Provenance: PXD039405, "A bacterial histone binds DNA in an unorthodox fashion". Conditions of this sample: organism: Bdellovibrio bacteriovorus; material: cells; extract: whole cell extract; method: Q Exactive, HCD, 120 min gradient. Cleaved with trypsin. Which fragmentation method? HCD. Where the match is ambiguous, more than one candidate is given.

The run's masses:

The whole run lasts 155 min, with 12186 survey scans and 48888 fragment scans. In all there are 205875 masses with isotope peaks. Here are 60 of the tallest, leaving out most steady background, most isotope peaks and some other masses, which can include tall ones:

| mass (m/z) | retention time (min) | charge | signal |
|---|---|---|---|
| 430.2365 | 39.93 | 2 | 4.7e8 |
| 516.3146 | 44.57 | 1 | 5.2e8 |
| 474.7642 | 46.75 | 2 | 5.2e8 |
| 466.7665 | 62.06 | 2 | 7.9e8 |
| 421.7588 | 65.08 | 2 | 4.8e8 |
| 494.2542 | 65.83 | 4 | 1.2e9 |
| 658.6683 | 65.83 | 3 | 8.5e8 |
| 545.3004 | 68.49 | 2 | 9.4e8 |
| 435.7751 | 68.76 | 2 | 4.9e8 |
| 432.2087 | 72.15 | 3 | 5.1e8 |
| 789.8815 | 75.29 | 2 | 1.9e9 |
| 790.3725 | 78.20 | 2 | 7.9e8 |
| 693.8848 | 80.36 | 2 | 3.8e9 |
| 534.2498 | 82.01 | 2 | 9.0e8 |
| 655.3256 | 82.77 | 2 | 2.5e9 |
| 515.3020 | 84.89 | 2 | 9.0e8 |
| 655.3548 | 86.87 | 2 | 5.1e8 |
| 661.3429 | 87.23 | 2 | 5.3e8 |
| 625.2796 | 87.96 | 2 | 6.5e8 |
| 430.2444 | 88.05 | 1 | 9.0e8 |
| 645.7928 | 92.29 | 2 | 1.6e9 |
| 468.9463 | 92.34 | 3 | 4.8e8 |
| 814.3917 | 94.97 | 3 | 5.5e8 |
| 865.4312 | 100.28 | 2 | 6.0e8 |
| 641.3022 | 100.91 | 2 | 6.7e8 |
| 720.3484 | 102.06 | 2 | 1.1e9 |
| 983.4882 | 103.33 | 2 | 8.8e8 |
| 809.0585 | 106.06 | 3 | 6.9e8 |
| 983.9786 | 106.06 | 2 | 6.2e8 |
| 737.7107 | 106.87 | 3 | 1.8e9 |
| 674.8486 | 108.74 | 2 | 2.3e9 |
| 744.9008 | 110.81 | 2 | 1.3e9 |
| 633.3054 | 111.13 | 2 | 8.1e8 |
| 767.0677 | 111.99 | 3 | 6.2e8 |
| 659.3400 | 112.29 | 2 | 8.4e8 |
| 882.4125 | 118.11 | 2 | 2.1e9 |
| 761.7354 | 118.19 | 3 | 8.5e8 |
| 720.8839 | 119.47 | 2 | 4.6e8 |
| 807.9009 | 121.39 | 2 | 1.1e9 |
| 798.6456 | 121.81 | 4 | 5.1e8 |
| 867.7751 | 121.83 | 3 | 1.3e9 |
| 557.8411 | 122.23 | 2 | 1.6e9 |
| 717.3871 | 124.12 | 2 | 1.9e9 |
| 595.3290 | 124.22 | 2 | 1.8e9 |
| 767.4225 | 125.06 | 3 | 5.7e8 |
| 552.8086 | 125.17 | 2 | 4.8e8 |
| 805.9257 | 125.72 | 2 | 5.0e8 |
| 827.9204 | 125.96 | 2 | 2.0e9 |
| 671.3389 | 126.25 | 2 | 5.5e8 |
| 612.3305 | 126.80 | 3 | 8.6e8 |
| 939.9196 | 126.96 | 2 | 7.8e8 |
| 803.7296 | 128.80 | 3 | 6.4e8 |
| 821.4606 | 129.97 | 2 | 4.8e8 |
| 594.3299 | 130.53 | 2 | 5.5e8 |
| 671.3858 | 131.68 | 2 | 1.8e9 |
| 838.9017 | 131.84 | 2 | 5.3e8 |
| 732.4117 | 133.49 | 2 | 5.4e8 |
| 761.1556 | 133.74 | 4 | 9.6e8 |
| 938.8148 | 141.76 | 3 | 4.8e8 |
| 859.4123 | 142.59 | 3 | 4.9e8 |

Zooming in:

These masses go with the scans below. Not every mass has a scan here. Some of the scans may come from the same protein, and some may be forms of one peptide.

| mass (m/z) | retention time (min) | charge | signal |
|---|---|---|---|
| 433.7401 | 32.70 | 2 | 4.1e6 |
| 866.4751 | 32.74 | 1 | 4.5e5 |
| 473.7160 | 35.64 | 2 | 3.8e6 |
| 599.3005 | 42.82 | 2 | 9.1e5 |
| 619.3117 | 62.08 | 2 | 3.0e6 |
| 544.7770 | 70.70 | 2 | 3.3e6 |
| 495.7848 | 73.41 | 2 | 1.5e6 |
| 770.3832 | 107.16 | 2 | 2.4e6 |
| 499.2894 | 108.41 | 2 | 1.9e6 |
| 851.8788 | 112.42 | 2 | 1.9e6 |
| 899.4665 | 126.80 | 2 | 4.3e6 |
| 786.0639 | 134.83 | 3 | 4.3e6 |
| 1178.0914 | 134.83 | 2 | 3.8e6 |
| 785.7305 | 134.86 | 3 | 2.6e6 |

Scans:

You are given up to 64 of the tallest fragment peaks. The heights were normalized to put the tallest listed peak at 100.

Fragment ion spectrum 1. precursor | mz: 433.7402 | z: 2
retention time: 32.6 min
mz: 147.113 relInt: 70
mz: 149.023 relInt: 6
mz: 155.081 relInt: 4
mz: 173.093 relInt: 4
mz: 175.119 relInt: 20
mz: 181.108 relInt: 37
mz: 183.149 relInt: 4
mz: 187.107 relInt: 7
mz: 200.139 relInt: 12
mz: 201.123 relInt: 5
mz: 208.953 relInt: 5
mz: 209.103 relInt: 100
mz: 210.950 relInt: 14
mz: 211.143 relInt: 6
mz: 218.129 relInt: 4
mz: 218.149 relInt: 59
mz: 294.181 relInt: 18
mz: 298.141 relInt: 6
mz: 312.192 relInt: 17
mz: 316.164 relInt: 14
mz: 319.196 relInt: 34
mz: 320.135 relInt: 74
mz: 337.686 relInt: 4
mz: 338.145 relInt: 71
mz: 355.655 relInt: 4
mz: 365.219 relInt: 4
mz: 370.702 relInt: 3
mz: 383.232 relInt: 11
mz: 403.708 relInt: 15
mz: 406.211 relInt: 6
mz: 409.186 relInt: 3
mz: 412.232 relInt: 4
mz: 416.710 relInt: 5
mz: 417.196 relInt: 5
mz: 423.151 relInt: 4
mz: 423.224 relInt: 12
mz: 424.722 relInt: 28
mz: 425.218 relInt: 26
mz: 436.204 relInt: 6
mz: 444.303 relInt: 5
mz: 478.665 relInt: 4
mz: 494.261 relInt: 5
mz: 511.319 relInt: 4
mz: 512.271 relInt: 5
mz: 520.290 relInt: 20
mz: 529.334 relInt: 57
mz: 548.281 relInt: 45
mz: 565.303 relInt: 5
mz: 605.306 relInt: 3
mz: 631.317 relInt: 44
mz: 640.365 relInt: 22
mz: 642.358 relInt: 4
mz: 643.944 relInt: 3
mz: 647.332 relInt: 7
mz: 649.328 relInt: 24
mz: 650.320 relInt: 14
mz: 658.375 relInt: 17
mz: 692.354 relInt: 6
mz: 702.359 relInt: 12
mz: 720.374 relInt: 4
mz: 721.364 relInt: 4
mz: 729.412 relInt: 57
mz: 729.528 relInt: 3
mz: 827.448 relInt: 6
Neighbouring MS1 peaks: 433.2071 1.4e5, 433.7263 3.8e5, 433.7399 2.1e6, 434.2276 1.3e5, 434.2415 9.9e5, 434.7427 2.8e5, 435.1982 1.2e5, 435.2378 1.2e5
Assigned peaks:
  147.113 y_1
  218.149 y_2
  319.196 y_3
  529.334 y_5
  658.375 y_6
  729.412 y_7
  209.103 b_2
  338.145 b_3
  548.281 b_5
  649.328 b_6
  200.139 y_2-H2O
  201.123 y_2-NH3
  511.319 y_5-H2O
  640.365 y_6-H2O
  320.135 b_3-H2O
  631.317 b_6-H2O
  316.164 b_6-H2O++
  702.359 b_7-H2O
  181.108 a_2
  520.290 a_5
  155.081 int. TA-H2O
  173.093 int. TA
  183.149 int. PL-CO
  211.143 int. PL
  294.181 int. PLT-H2O
  298.141 int. AEP
  312.192 int. PLT
Interpretation: HAEPLTAK (0.99)

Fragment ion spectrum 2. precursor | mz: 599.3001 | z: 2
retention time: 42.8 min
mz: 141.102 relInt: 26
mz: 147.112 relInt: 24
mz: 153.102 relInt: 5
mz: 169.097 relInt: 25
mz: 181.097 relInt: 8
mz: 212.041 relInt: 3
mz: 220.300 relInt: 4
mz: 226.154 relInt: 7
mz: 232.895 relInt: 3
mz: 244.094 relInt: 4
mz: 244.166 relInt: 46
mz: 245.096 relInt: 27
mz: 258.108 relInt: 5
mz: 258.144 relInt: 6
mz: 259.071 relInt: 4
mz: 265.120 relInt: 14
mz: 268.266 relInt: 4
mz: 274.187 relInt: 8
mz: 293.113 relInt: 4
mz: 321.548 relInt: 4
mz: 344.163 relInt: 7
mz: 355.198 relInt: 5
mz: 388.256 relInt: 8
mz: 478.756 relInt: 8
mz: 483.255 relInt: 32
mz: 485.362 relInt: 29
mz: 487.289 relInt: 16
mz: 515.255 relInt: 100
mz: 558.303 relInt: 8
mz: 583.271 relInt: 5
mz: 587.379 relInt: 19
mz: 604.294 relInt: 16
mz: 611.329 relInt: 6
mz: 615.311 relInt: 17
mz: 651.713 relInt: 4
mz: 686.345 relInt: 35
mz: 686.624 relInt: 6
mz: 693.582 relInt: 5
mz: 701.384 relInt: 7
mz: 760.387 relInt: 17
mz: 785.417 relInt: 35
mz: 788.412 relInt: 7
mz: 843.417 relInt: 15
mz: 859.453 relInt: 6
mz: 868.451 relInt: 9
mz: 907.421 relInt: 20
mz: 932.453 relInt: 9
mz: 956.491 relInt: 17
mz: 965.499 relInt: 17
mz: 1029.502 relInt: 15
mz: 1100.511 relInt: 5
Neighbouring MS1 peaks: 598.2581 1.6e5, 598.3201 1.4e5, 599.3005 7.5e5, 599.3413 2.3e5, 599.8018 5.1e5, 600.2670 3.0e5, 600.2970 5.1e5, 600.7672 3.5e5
Assigned peaks:
  147.112 y_1
  244.166 y_2
  615.311 y_5
  686.345 y_6
  785.417 y_7
  932.453 y_8
  1029.502 y_9
  515.255 y_9++
  169.097 b_2
  226.154 y_2-H2O
  355.198 y_3-NH3
  483.255 y_4-H2O
  868.451 y_8-CH4SO
  965.499 y_9-CH4SO
  141.102 a_2
  244.094 int. NE
  245.096 int. PM(+15.99)
  258.108 int. EQ
  344.163 int. PM(+15.99)V
Interpretation: PAPM(+15.99)VANEQPK (0.99)

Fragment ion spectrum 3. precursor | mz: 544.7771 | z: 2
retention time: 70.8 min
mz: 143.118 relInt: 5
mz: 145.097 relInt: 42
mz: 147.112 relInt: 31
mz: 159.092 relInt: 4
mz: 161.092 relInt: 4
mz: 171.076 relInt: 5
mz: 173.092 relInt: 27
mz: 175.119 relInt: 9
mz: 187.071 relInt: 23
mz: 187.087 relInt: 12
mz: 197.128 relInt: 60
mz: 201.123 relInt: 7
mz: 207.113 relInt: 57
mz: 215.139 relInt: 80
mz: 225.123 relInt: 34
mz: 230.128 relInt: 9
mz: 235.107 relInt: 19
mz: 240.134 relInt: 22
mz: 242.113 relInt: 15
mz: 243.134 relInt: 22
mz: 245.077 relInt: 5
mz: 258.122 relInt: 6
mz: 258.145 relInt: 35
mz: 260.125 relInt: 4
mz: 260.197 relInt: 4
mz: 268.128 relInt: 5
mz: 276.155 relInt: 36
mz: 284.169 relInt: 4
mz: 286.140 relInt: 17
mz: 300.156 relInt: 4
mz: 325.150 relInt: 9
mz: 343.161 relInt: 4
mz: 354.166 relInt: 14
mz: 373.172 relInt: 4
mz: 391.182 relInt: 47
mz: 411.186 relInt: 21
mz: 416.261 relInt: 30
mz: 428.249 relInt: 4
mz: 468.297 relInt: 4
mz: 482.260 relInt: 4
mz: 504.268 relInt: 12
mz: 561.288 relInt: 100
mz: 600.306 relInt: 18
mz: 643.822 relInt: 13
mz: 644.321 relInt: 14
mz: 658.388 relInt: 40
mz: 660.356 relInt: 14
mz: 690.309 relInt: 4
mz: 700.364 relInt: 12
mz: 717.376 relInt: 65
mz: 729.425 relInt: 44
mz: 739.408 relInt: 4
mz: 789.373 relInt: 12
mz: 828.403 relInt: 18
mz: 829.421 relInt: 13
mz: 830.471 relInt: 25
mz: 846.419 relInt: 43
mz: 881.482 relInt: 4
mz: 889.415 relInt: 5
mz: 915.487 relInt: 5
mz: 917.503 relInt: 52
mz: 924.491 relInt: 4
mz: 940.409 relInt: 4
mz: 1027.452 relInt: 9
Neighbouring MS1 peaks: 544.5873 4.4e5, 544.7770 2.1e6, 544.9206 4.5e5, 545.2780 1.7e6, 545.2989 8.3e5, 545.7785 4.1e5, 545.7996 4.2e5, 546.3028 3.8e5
Assigned peaks:
  147.112 y_1
  276.155 y_2
  391.182 y_3
  504.268 y_4
  561.288 y_5
  660.356 y_6
  717.376 y_7
  846.419 y_8
  243.134 b_2
  258.145 y_2-H2O
  373.172 y_3-H2O
  828.403 y_8-H2O
  225.123 b_2-H2O
  354.166 b_3-H2O
  411.186 b_4-H2O
  215.139 a_2
  187.071 int. EG
  245.077 int. DE
  268.128 int. EGV-H2O
  286.140 int. EGV
  300.156 int. LEG
  343.161 int. EGVG
Interpretation: ELEGVGIDEK (0.99)
Another precursor seems to contribute: TASTALEGIAR [z=2] - b_2 173.092, y_1 175.119, b_3 260.125, y_4 416.261, y_6 658.388, y_7 729.425, y_8 830.471, y_9 917.503

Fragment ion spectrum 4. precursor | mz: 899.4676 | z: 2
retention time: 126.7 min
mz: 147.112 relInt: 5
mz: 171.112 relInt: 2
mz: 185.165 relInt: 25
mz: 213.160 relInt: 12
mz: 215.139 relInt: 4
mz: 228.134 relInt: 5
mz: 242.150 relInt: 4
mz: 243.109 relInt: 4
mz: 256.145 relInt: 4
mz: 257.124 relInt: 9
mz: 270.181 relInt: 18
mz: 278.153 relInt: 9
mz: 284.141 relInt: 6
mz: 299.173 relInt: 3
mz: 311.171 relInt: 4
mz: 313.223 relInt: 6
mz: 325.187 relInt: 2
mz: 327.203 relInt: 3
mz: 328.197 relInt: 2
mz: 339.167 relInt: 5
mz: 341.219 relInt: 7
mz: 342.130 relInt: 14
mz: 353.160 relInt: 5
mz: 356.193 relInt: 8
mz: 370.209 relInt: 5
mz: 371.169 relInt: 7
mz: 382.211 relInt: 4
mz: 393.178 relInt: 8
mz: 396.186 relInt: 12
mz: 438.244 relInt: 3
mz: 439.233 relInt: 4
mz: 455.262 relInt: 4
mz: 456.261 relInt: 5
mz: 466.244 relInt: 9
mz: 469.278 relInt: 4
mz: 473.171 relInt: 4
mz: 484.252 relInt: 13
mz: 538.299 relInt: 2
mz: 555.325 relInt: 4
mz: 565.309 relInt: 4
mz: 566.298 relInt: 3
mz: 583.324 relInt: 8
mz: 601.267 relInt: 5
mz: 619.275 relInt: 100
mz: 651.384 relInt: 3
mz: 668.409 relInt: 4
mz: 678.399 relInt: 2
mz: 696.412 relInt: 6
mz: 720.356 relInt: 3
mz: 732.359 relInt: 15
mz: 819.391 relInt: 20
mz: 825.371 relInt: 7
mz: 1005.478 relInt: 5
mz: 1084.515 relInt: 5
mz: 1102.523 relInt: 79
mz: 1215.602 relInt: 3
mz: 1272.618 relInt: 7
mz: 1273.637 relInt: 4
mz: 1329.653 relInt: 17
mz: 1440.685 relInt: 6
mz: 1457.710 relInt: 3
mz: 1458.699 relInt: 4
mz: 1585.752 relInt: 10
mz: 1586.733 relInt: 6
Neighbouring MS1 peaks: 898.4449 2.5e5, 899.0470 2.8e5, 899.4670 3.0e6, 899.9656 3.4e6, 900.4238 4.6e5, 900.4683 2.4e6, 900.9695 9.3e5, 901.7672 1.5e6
Assigned peaks:
  147.112 y_1
  278.153 y_2
  393.178 y_3
  619.275 y_5
  732.359 y_6
  819.391 y_7
  1005.478 y_8
  1102.523 y_9
  1215.602 y_10
  1272.618 y_11
  1329.653 y_12
  1457.710 y_13
  1585.752 y_15
  213.160 b_2
  270.181 b_3
  341.219 b_4
  469.278 b_5
  583.324 b_7
  696.412 b_8
  601.267 y_5-H2O
  1084.515 y_9-H2O
  1440.685 y_13-NH3
  720.356 y_13-H2O++
  565.309 b_7-H2O
  566.298 b_7-NH3
  678.399 b_8-H2O
  185.165 a_2
  313.223 a_4
  555.325 a_7
  668.409 a_8
  171.112 int. IG
  228.134 int. GGL
  242.150 int. IGA
  243.109 int. QGG
  256.145 int. PW-CO
  257.124 int. GAQ
  284.141 int. PW
  325.187 int. GGLP
  342.130 int. PED
  353.160 int. PWS-H2O
  356.193 int. QGGL
  370.209 int. IGAQ
  371.169 int. PWS
  473.171 int. PEDM
  484.252 int. LPWS
Interpretation: VIGAQGGLPWSLPEDMK (0.99)

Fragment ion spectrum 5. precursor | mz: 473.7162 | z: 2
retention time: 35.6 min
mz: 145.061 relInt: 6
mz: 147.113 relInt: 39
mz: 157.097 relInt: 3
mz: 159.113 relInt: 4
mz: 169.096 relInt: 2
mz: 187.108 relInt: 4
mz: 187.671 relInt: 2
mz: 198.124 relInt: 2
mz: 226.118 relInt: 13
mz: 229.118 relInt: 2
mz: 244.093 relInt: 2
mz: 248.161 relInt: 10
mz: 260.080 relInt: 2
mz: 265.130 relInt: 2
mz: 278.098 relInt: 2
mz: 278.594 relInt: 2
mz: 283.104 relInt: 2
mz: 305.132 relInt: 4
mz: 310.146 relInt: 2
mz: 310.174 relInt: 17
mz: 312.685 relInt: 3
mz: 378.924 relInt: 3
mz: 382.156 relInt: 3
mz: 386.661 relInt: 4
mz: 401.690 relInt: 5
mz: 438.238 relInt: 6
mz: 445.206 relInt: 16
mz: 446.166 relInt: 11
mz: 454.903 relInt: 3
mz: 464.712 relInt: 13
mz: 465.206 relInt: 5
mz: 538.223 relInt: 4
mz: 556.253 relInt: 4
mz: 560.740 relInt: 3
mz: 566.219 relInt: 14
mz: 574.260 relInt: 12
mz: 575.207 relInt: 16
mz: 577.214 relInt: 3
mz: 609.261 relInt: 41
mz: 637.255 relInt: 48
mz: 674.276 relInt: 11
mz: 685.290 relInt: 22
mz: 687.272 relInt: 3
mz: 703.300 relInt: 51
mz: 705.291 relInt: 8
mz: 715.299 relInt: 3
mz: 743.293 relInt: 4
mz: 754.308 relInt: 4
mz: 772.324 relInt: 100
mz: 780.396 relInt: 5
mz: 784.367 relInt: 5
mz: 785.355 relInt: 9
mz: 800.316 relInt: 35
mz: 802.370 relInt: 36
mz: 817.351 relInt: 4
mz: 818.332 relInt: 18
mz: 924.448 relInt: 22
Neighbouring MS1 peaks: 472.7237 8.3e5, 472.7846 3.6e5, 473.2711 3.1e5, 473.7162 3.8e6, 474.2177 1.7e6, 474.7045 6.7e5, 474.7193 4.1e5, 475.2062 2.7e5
Assigned peaks: nothing assigned
Interpretation: unidentified

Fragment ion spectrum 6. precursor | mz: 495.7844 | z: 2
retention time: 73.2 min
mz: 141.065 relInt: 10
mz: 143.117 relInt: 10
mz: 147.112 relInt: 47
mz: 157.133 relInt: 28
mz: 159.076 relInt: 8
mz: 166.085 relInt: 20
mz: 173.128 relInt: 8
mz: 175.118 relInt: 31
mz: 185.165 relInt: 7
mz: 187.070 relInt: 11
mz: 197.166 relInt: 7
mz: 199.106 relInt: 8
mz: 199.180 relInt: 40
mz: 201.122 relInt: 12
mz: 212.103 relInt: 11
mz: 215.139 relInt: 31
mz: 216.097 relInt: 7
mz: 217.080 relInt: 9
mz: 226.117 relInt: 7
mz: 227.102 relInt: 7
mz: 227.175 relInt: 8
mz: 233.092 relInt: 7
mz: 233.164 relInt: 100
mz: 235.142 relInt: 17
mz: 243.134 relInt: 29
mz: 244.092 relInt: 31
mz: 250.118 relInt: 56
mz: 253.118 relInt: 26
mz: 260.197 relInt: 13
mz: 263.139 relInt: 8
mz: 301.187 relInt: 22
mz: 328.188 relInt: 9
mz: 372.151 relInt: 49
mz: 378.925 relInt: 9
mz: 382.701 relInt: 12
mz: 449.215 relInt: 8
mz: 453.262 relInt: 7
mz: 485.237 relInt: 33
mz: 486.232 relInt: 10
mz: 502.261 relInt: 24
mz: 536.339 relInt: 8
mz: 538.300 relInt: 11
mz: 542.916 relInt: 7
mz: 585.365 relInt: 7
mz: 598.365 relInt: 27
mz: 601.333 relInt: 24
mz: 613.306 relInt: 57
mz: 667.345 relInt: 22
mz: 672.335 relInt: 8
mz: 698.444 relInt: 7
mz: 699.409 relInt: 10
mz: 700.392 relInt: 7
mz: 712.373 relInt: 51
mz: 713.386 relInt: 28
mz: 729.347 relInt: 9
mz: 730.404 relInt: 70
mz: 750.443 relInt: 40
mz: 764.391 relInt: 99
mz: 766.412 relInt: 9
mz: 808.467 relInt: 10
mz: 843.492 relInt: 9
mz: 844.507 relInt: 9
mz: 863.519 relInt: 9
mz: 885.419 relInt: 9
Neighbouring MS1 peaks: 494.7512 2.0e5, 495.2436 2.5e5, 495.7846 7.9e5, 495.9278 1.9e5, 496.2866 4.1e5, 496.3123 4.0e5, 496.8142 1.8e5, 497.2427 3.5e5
Assigned peaks:
  147.112 y_1
  730.404 y_6
  843.492 y_7
  598.365 y_5-NH3
  713.386 y_6-NH3
  486.232 b_4-H2O
  233.164 a_2
  372.151 int. DQQ
  485.237 int. IDQQ
Interpretation: FIDQQIVK (0.60); LIYVTPER (0.15)
More than one sequence is compatible with the scan.

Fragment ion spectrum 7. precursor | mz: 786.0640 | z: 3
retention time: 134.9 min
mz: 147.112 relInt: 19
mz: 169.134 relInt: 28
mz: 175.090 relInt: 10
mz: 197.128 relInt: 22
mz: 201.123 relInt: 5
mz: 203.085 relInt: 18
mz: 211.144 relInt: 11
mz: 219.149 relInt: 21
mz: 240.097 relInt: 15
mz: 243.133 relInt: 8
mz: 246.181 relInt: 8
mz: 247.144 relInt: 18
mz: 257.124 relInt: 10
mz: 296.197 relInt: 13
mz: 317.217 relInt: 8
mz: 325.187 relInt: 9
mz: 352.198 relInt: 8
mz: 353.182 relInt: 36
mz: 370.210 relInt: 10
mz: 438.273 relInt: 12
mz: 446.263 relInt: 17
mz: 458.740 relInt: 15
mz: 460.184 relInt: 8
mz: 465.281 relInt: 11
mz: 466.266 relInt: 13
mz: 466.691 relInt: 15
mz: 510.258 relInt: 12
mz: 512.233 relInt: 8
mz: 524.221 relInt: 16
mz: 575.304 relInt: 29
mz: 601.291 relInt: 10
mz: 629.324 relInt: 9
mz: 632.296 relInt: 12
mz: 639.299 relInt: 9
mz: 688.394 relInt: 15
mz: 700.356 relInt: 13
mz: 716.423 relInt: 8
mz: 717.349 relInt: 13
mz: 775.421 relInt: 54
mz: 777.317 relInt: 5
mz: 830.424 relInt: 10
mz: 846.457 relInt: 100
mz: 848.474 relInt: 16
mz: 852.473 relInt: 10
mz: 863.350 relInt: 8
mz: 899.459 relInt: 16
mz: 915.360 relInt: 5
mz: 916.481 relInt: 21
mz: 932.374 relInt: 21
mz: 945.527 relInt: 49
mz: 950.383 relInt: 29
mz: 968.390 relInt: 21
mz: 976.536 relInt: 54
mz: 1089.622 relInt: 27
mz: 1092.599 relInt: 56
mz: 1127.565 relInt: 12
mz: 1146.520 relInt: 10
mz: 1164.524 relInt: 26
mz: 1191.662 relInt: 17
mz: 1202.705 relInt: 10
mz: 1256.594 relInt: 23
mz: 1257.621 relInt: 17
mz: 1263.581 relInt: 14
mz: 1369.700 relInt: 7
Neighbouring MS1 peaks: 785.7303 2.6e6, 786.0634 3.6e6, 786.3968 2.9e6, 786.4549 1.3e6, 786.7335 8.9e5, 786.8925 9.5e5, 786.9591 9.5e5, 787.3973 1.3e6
Assigned peaks:
  147.112 y_1
  246.181 y_2
  317.217 y_3
  446.263 y_4
  575.304 y_5
  688.394 y_6
  775.421 y_7
  846.457 y_8
  945.527 y_9
  1092.599 y_10
  1191.662 y_11
  968.390 b_9
  1164.524 b_11
  1263.581 b_12
  460.184 b_4-NH3
  777.317 b_7-NH3
  863.350 b_8-H2O
  950.383 b_9-H2O
  1146.520 b_11-H2O
  169.134 int. PV-CO
  197.128 int. PV
  201.123 int. SI
  219.149 int. VF-CO
  243.133 int. IE
  247.144 int. VF
  296.197 int. PVV
Interpretation: QSFNSTESSPVVFVASIEEAVK via the M+1 peak (0.99)

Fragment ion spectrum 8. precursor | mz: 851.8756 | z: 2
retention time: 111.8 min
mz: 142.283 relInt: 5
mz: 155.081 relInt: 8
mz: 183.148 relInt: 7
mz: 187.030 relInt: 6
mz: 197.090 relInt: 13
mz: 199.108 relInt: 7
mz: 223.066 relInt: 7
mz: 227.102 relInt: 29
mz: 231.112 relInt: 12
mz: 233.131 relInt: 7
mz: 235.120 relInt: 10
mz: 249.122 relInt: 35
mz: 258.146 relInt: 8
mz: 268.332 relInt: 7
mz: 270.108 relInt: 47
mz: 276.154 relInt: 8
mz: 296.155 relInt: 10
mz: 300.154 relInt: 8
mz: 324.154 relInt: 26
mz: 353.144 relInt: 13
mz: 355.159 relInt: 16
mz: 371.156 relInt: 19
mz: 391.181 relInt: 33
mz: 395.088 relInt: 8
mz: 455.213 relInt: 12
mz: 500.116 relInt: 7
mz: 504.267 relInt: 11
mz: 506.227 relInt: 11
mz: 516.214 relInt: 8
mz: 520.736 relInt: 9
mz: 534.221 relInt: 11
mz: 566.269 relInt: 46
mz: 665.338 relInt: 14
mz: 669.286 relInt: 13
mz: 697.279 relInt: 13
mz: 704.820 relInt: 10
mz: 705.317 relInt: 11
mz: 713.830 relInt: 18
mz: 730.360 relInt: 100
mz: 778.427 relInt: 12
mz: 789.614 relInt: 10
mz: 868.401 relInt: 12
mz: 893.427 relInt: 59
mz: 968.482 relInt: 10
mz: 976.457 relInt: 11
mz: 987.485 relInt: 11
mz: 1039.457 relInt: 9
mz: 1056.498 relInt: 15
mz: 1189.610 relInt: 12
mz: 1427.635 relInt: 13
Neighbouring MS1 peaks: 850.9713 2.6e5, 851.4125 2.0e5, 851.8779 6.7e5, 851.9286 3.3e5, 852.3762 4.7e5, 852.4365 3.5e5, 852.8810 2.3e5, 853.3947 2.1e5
Assigned peaks:
  276.154 y_2
  391.181 y_3
  504.267 y_4
  730.360 y_6
  893.427 y_7
  1056.498 y_8
  713.830 y_12++
  258.146 y_2-H2O
  1039.457 y_8-NH3
  704.820 y_12-H2O++
  705.317 y_12-NH3++
  249.122 a_2
  270.108 int. PGD
  371.156 int. PGDT
  455.213 int. PEID
  534.221 int. PGDTY
  697.279 int. PGDTYY
Interpretation: EFPGDTYYPEIDEK (0.99)

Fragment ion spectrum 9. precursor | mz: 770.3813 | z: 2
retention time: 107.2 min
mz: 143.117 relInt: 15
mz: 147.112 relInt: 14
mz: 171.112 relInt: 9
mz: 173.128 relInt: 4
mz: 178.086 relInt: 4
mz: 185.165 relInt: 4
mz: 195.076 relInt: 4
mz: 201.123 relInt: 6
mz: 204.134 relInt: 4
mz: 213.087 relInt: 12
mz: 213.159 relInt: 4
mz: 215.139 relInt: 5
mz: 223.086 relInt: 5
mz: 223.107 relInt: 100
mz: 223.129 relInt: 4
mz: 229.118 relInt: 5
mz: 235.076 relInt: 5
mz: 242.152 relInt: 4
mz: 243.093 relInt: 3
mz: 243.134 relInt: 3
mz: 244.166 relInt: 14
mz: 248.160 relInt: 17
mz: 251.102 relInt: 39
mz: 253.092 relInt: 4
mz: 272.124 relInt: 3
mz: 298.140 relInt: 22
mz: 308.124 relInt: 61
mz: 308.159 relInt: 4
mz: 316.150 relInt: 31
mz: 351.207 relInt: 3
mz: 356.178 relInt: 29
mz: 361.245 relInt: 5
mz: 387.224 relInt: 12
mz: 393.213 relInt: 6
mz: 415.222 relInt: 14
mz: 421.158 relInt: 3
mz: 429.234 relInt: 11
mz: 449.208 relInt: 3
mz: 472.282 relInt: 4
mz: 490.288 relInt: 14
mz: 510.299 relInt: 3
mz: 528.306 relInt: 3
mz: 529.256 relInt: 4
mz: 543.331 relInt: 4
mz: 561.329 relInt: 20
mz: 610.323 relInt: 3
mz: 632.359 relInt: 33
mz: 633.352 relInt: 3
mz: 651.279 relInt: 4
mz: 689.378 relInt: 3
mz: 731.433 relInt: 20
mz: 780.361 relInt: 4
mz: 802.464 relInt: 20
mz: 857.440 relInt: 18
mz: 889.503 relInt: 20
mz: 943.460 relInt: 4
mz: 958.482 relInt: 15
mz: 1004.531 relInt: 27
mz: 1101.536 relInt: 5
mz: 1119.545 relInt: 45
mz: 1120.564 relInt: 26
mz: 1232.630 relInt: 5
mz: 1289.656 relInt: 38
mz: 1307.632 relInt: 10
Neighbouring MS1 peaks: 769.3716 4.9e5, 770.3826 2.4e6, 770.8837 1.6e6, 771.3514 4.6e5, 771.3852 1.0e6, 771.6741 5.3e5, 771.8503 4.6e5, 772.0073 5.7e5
Assigned peaks:
  147.112 y_1
  248.160 y_2
  361.245 y_3
  490.288 y_4
  561.329 y_5
  632.359 y_6
  731.433 y_7
  802.464 y_8
  889.503 y_9
  1004.531 y_10
  1119.545 y_11
  1232.630 y_12
  1289.656 y_13
  251.102 b_2
  308.124 b_3
  472.282 y_4-H2O
  1101.536 y_11-H2O
  223.107 a_2
  143.117 int. GL-CO
  171.112 int. GL
  201.123 int. LD-CO
  215.139 int. IT
  229.118 int. LD
  242.152 int. AVA
  243.134 int. EI
  272.124 int. AAE
  415.222 int. AEIT
Interpretation: SYGLDDSAVAAEITK (0.99)

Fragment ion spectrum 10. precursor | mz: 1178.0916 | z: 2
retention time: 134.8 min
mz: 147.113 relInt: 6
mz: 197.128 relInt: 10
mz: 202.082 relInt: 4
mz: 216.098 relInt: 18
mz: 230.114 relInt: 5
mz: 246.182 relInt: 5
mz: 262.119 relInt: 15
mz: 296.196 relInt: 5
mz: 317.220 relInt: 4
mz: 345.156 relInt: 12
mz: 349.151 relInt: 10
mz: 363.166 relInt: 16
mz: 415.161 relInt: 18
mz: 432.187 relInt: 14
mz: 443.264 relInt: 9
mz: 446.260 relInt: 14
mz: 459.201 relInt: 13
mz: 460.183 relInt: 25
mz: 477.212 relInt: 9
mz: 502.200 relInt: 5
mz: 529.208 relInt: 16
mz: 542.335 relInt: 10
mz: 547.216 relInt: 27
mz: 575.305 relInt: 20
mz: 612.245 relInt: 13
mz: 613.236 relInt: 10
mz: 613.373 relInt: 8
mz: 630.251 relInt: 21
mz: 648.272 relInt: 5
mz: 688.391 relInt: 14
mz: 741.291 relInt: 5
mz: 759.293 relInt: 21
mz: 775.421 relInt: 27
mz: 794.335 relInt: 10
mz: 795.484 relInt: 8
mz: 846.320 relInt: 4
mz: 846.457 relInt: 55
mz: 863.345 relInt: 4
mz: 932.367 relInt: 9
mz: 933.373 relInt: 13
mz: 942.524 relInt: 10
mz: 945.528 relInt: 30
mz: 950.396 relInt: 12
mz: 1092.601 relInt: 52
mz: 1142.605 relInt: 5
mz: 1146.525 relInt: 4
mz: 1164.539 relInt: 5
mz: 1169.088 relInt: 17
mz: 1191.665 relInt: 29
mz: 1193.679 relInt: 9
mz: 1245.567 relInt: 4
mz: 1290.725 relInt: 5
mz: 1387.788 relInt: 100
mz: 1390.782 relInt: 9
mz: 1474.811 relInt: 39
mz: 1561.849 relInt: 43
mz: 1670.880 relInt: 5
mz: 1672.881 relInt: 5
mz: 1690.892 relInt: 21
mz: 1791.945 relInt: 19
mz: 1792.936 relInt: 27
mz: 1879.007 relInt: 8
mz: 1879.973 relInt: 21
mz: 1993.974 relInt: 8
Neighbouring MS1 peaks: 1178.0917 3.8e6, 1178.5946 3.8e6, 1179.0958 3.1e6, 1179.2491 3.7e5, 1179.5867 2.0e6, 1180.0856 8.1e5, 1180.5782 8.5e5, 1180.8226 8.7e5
Assigned peaks:
  147.113 y_1
  246.182 y_2
  317.220 y_3
  446.260 y_4
  575.305 y_5
  688.391 y_6
  775.421 y_7
  846.457 y_8
  945.528 y_9
  1092.601 y_10
  1191.665 y_11
  1290.725 y_12
  1387.788 y_13
  1474.811 y_14
  1561.849 y_15
  1690.892 y_16
  1791.945 y_17
  216.098 b_2
  363.166 b_3
  477.212 b_4
  794.335 b_7
  1672.881 y_16-H2O
  345.156 b_3-H2O
  459.201 b_4-H2O
  460.183 b_4-NH3
  547.216 b_5-NH3
  648.272 b_6-NH3
  863.345 b_8-H2O
  950.396 b_9-H2O
  1146.525 b_11-H2O
  1245.567 b_12-H2O
  1169.088 parent-H2O++
  197.128 int. PV
  202.082 int. NS
  262.119 int. FN
  296.196 int. PVV
  349.151 int. SFN
  443.264 int. PVVF
  542.335 int. PVVFV
  613.373 int. PVVFVA
  1792.936 y_17 isotope
Interpretation: QSFNSTESSPVVFVASIEEAVK (0.99)

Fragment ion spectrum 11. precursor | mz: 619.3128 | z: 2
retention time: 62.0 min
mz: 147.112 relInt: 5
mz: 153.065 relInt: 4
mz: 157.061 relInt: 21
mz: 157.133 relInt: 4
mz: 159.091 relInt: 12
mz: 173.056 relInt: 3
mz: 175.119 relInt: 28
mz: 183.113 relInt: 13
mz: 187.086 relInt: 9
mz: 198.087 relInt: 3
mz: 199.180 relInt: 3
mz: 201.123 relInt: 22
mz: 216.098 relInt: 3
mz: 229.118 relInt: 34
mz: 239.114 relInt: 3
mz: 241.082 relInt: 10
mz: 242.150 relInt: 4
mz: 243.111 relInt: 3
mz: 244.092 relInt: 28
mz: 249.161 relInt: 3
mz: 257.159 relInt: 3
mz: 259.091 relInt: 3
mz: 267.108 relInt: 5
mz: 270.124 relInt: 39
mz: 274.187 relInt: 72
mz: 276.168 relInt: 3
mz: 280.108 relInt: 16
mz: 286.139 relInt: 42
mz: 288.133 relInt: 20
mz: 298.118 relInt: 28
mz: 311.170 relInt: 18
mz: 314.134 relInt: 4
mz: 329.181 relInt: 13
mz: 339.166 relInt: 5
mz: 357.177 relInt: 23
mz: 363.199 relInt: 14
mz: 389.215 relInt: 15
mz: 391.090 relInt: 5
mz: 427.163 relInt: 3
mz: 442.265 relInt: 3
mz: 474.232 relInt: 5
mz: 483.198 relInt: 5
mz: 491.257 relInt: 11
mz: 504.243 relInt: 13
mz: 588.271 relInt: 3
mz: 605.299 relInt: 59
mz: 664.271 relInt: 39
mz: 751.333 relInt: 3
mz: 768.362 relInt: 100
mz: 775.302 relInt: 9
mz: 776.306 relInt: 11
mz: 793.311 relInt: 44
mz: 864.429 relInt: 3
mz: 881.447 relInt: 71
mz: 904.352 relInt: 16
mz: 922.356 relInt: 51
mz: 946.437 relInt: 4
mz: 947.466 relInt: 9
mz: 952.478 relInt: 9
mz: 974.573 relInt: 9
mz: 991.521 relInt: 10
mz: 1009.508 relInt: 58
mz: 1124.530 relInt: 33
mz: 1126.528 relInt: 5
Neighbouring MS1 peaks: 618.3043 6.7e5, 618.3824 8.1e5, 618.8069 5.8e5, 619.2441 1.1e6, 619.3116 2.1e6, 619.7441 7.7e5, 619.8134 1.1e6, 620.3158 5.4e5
Assigned peaks:
  175.119 y_1
  276.168 y_2
  363.199 y_3
  491.257 y_4
  605.299 y_5
  768.362 y_6
  881.447 y_7
  952.478 y_8
  1009.508 y_9
  1124.530 y_10
  229.118 b_2
  286.139 b_3
  357.177 b_4
  474.232 y_4-NH3
  588.271 y_5-NH3
  751.333 y_6-NH3
  339.166 b_4-H2O
  201.123 a_2
  329.181 a_4
  173.056 int. DG
  198.087 int. QS-H2O
  216.098 int. QS
  242.150 int. GAL
  243.111 int. NQ
  244.092 int. DGA
Interpretation: LDGALYNQSTR (0.99)
Another precursor seems to contribute: EWEEC(+57.02)DDVR [z=2] - y_2 274.187, y_3 389.215, y_4 504.243, y_5 664.271, y_6 793.311, y_7 922.356

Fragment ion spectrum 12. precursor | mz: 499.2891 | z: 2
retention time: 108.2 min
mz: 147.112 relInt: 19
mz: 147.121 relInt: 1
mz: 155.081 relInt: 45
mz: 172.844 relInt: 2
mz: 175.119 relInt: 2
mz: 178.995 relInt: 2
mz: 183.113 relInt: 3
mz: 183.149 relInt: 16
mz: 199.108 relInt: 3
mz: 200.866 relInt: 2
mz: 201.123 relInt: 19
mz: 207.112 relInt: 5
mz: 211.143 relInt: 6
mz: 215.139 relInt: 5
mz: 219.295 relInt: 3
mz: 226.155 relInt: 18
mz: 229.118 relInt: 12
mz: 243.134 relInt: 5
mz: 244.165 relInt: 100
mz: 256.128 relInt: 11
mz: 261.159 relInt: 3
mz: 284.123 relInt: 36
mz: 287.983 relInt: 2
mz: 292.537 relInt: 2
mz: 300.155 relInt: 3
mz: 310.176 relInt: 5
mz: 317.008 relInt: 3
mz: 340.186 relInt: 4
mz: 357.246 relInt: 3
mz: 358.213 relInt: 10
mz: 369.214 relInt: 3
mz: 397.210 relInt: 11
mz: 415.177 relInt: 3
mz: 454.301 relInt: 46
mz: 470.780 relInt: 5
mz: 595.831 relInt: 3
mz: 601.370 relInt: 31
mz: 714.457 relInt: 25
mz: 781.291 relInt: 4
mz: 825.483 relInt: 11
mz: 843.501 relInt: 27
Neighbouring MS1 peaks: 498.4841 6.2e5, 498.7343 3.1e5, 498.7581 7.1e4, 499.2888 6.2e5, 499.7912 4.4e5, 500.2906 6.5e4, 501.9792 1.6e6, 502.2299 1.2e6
Assigned peaks:
  147.112 y_1
  244.165 y_2
  357.246 y_3
  454.301 y_4
  601.370 y_5
  714.457 y_6
  843.501 y_7
  470.780 y_8++
  155.081 b_2
  284.123 b_3
  397.210 b_4
  226.155 y_2-H2O
  825.483 y_7-H2O
  256.128 a_3
  369.214 a_4
  183.149 int. PL-CO
  211.143 int. PL
  215.139 int. EL-CO
  243.134 int. EL
  261.159 int. LF
  340.186 int. PEL
  358.213 int. LFP
Interpretation: GPELFPLPK (0.99)

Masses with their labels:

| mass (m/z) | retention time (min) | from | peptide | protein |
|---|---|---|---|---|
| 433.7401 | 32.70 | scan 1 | HAEPLTAK | folA |
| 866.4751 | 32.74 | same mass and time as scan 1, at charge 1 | HAEPLTAK | folA |
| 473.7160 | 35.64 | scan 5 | not assigned | - |
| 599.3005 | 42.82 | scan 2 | PAPM(+15.99)VANEQPK | SCO1/SenC family protein (Q6MR16) |
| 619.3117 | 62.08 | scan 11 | LDGALYNQSTR | Pentapeptide repeat-containing protein (Q6MJA8) |
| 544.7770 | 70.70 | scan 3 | ELEGVGIDEK | SCO1/SenC family protein (Q6MR16) |
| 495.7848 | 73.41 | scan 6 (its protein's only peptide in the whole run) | FIDQQIVK (uncertain) | Probable cyclic nucleotide binding protein (Q6MIF1), if the peptide is right (rests on one peptide) |
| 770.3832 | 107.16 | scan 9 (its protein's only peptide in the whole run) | SYGLDDSAVAAEITK | Putative cyclic beta-1,2-glucan modification protein (Q6MMF9) (rests on one peptide) |
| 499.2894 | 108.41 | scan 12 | GPELFPLPK | Pentapeptide repeat-containing protein (Q6MJA8) |
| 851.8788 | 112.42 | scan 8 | EFPGDTYYPEIDEK | folA |
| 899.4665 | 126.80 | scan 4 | VIGAQGGLPWSLPEDMK | folA |
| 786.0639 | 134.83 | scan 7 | QSFNSTESSPVVFVASIEEAVK via the M+1 peak | folA |
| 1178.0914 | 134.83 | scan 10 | QSFNSTESSPVVFVASIEEAVK | folA |
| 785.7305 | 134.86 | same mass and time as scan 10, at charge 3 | QSFNSTESSPVVFVASIEEAVK | folA |

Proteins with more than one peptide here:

- Scans 1, 4, 7, 8 and 10: 4 peptides of Dihydrofolate reductase (folA, Q6MID1). These scans cover residues 14-30, 71-100 and 132-145 of its 169 residues.
- Scans 2 and 3: 2 peptides of SCO1/SenC family protein (Bd0285, Q6MR16). These scans cover residues 36-56 of its 292 residues.
- Scans 11 and 12: 2 peptides of Pentapeptide repeat-containing protein (Bd2873, Q6MJA8). These scans cover residues 24-32 and 118-128 of its 145 residues.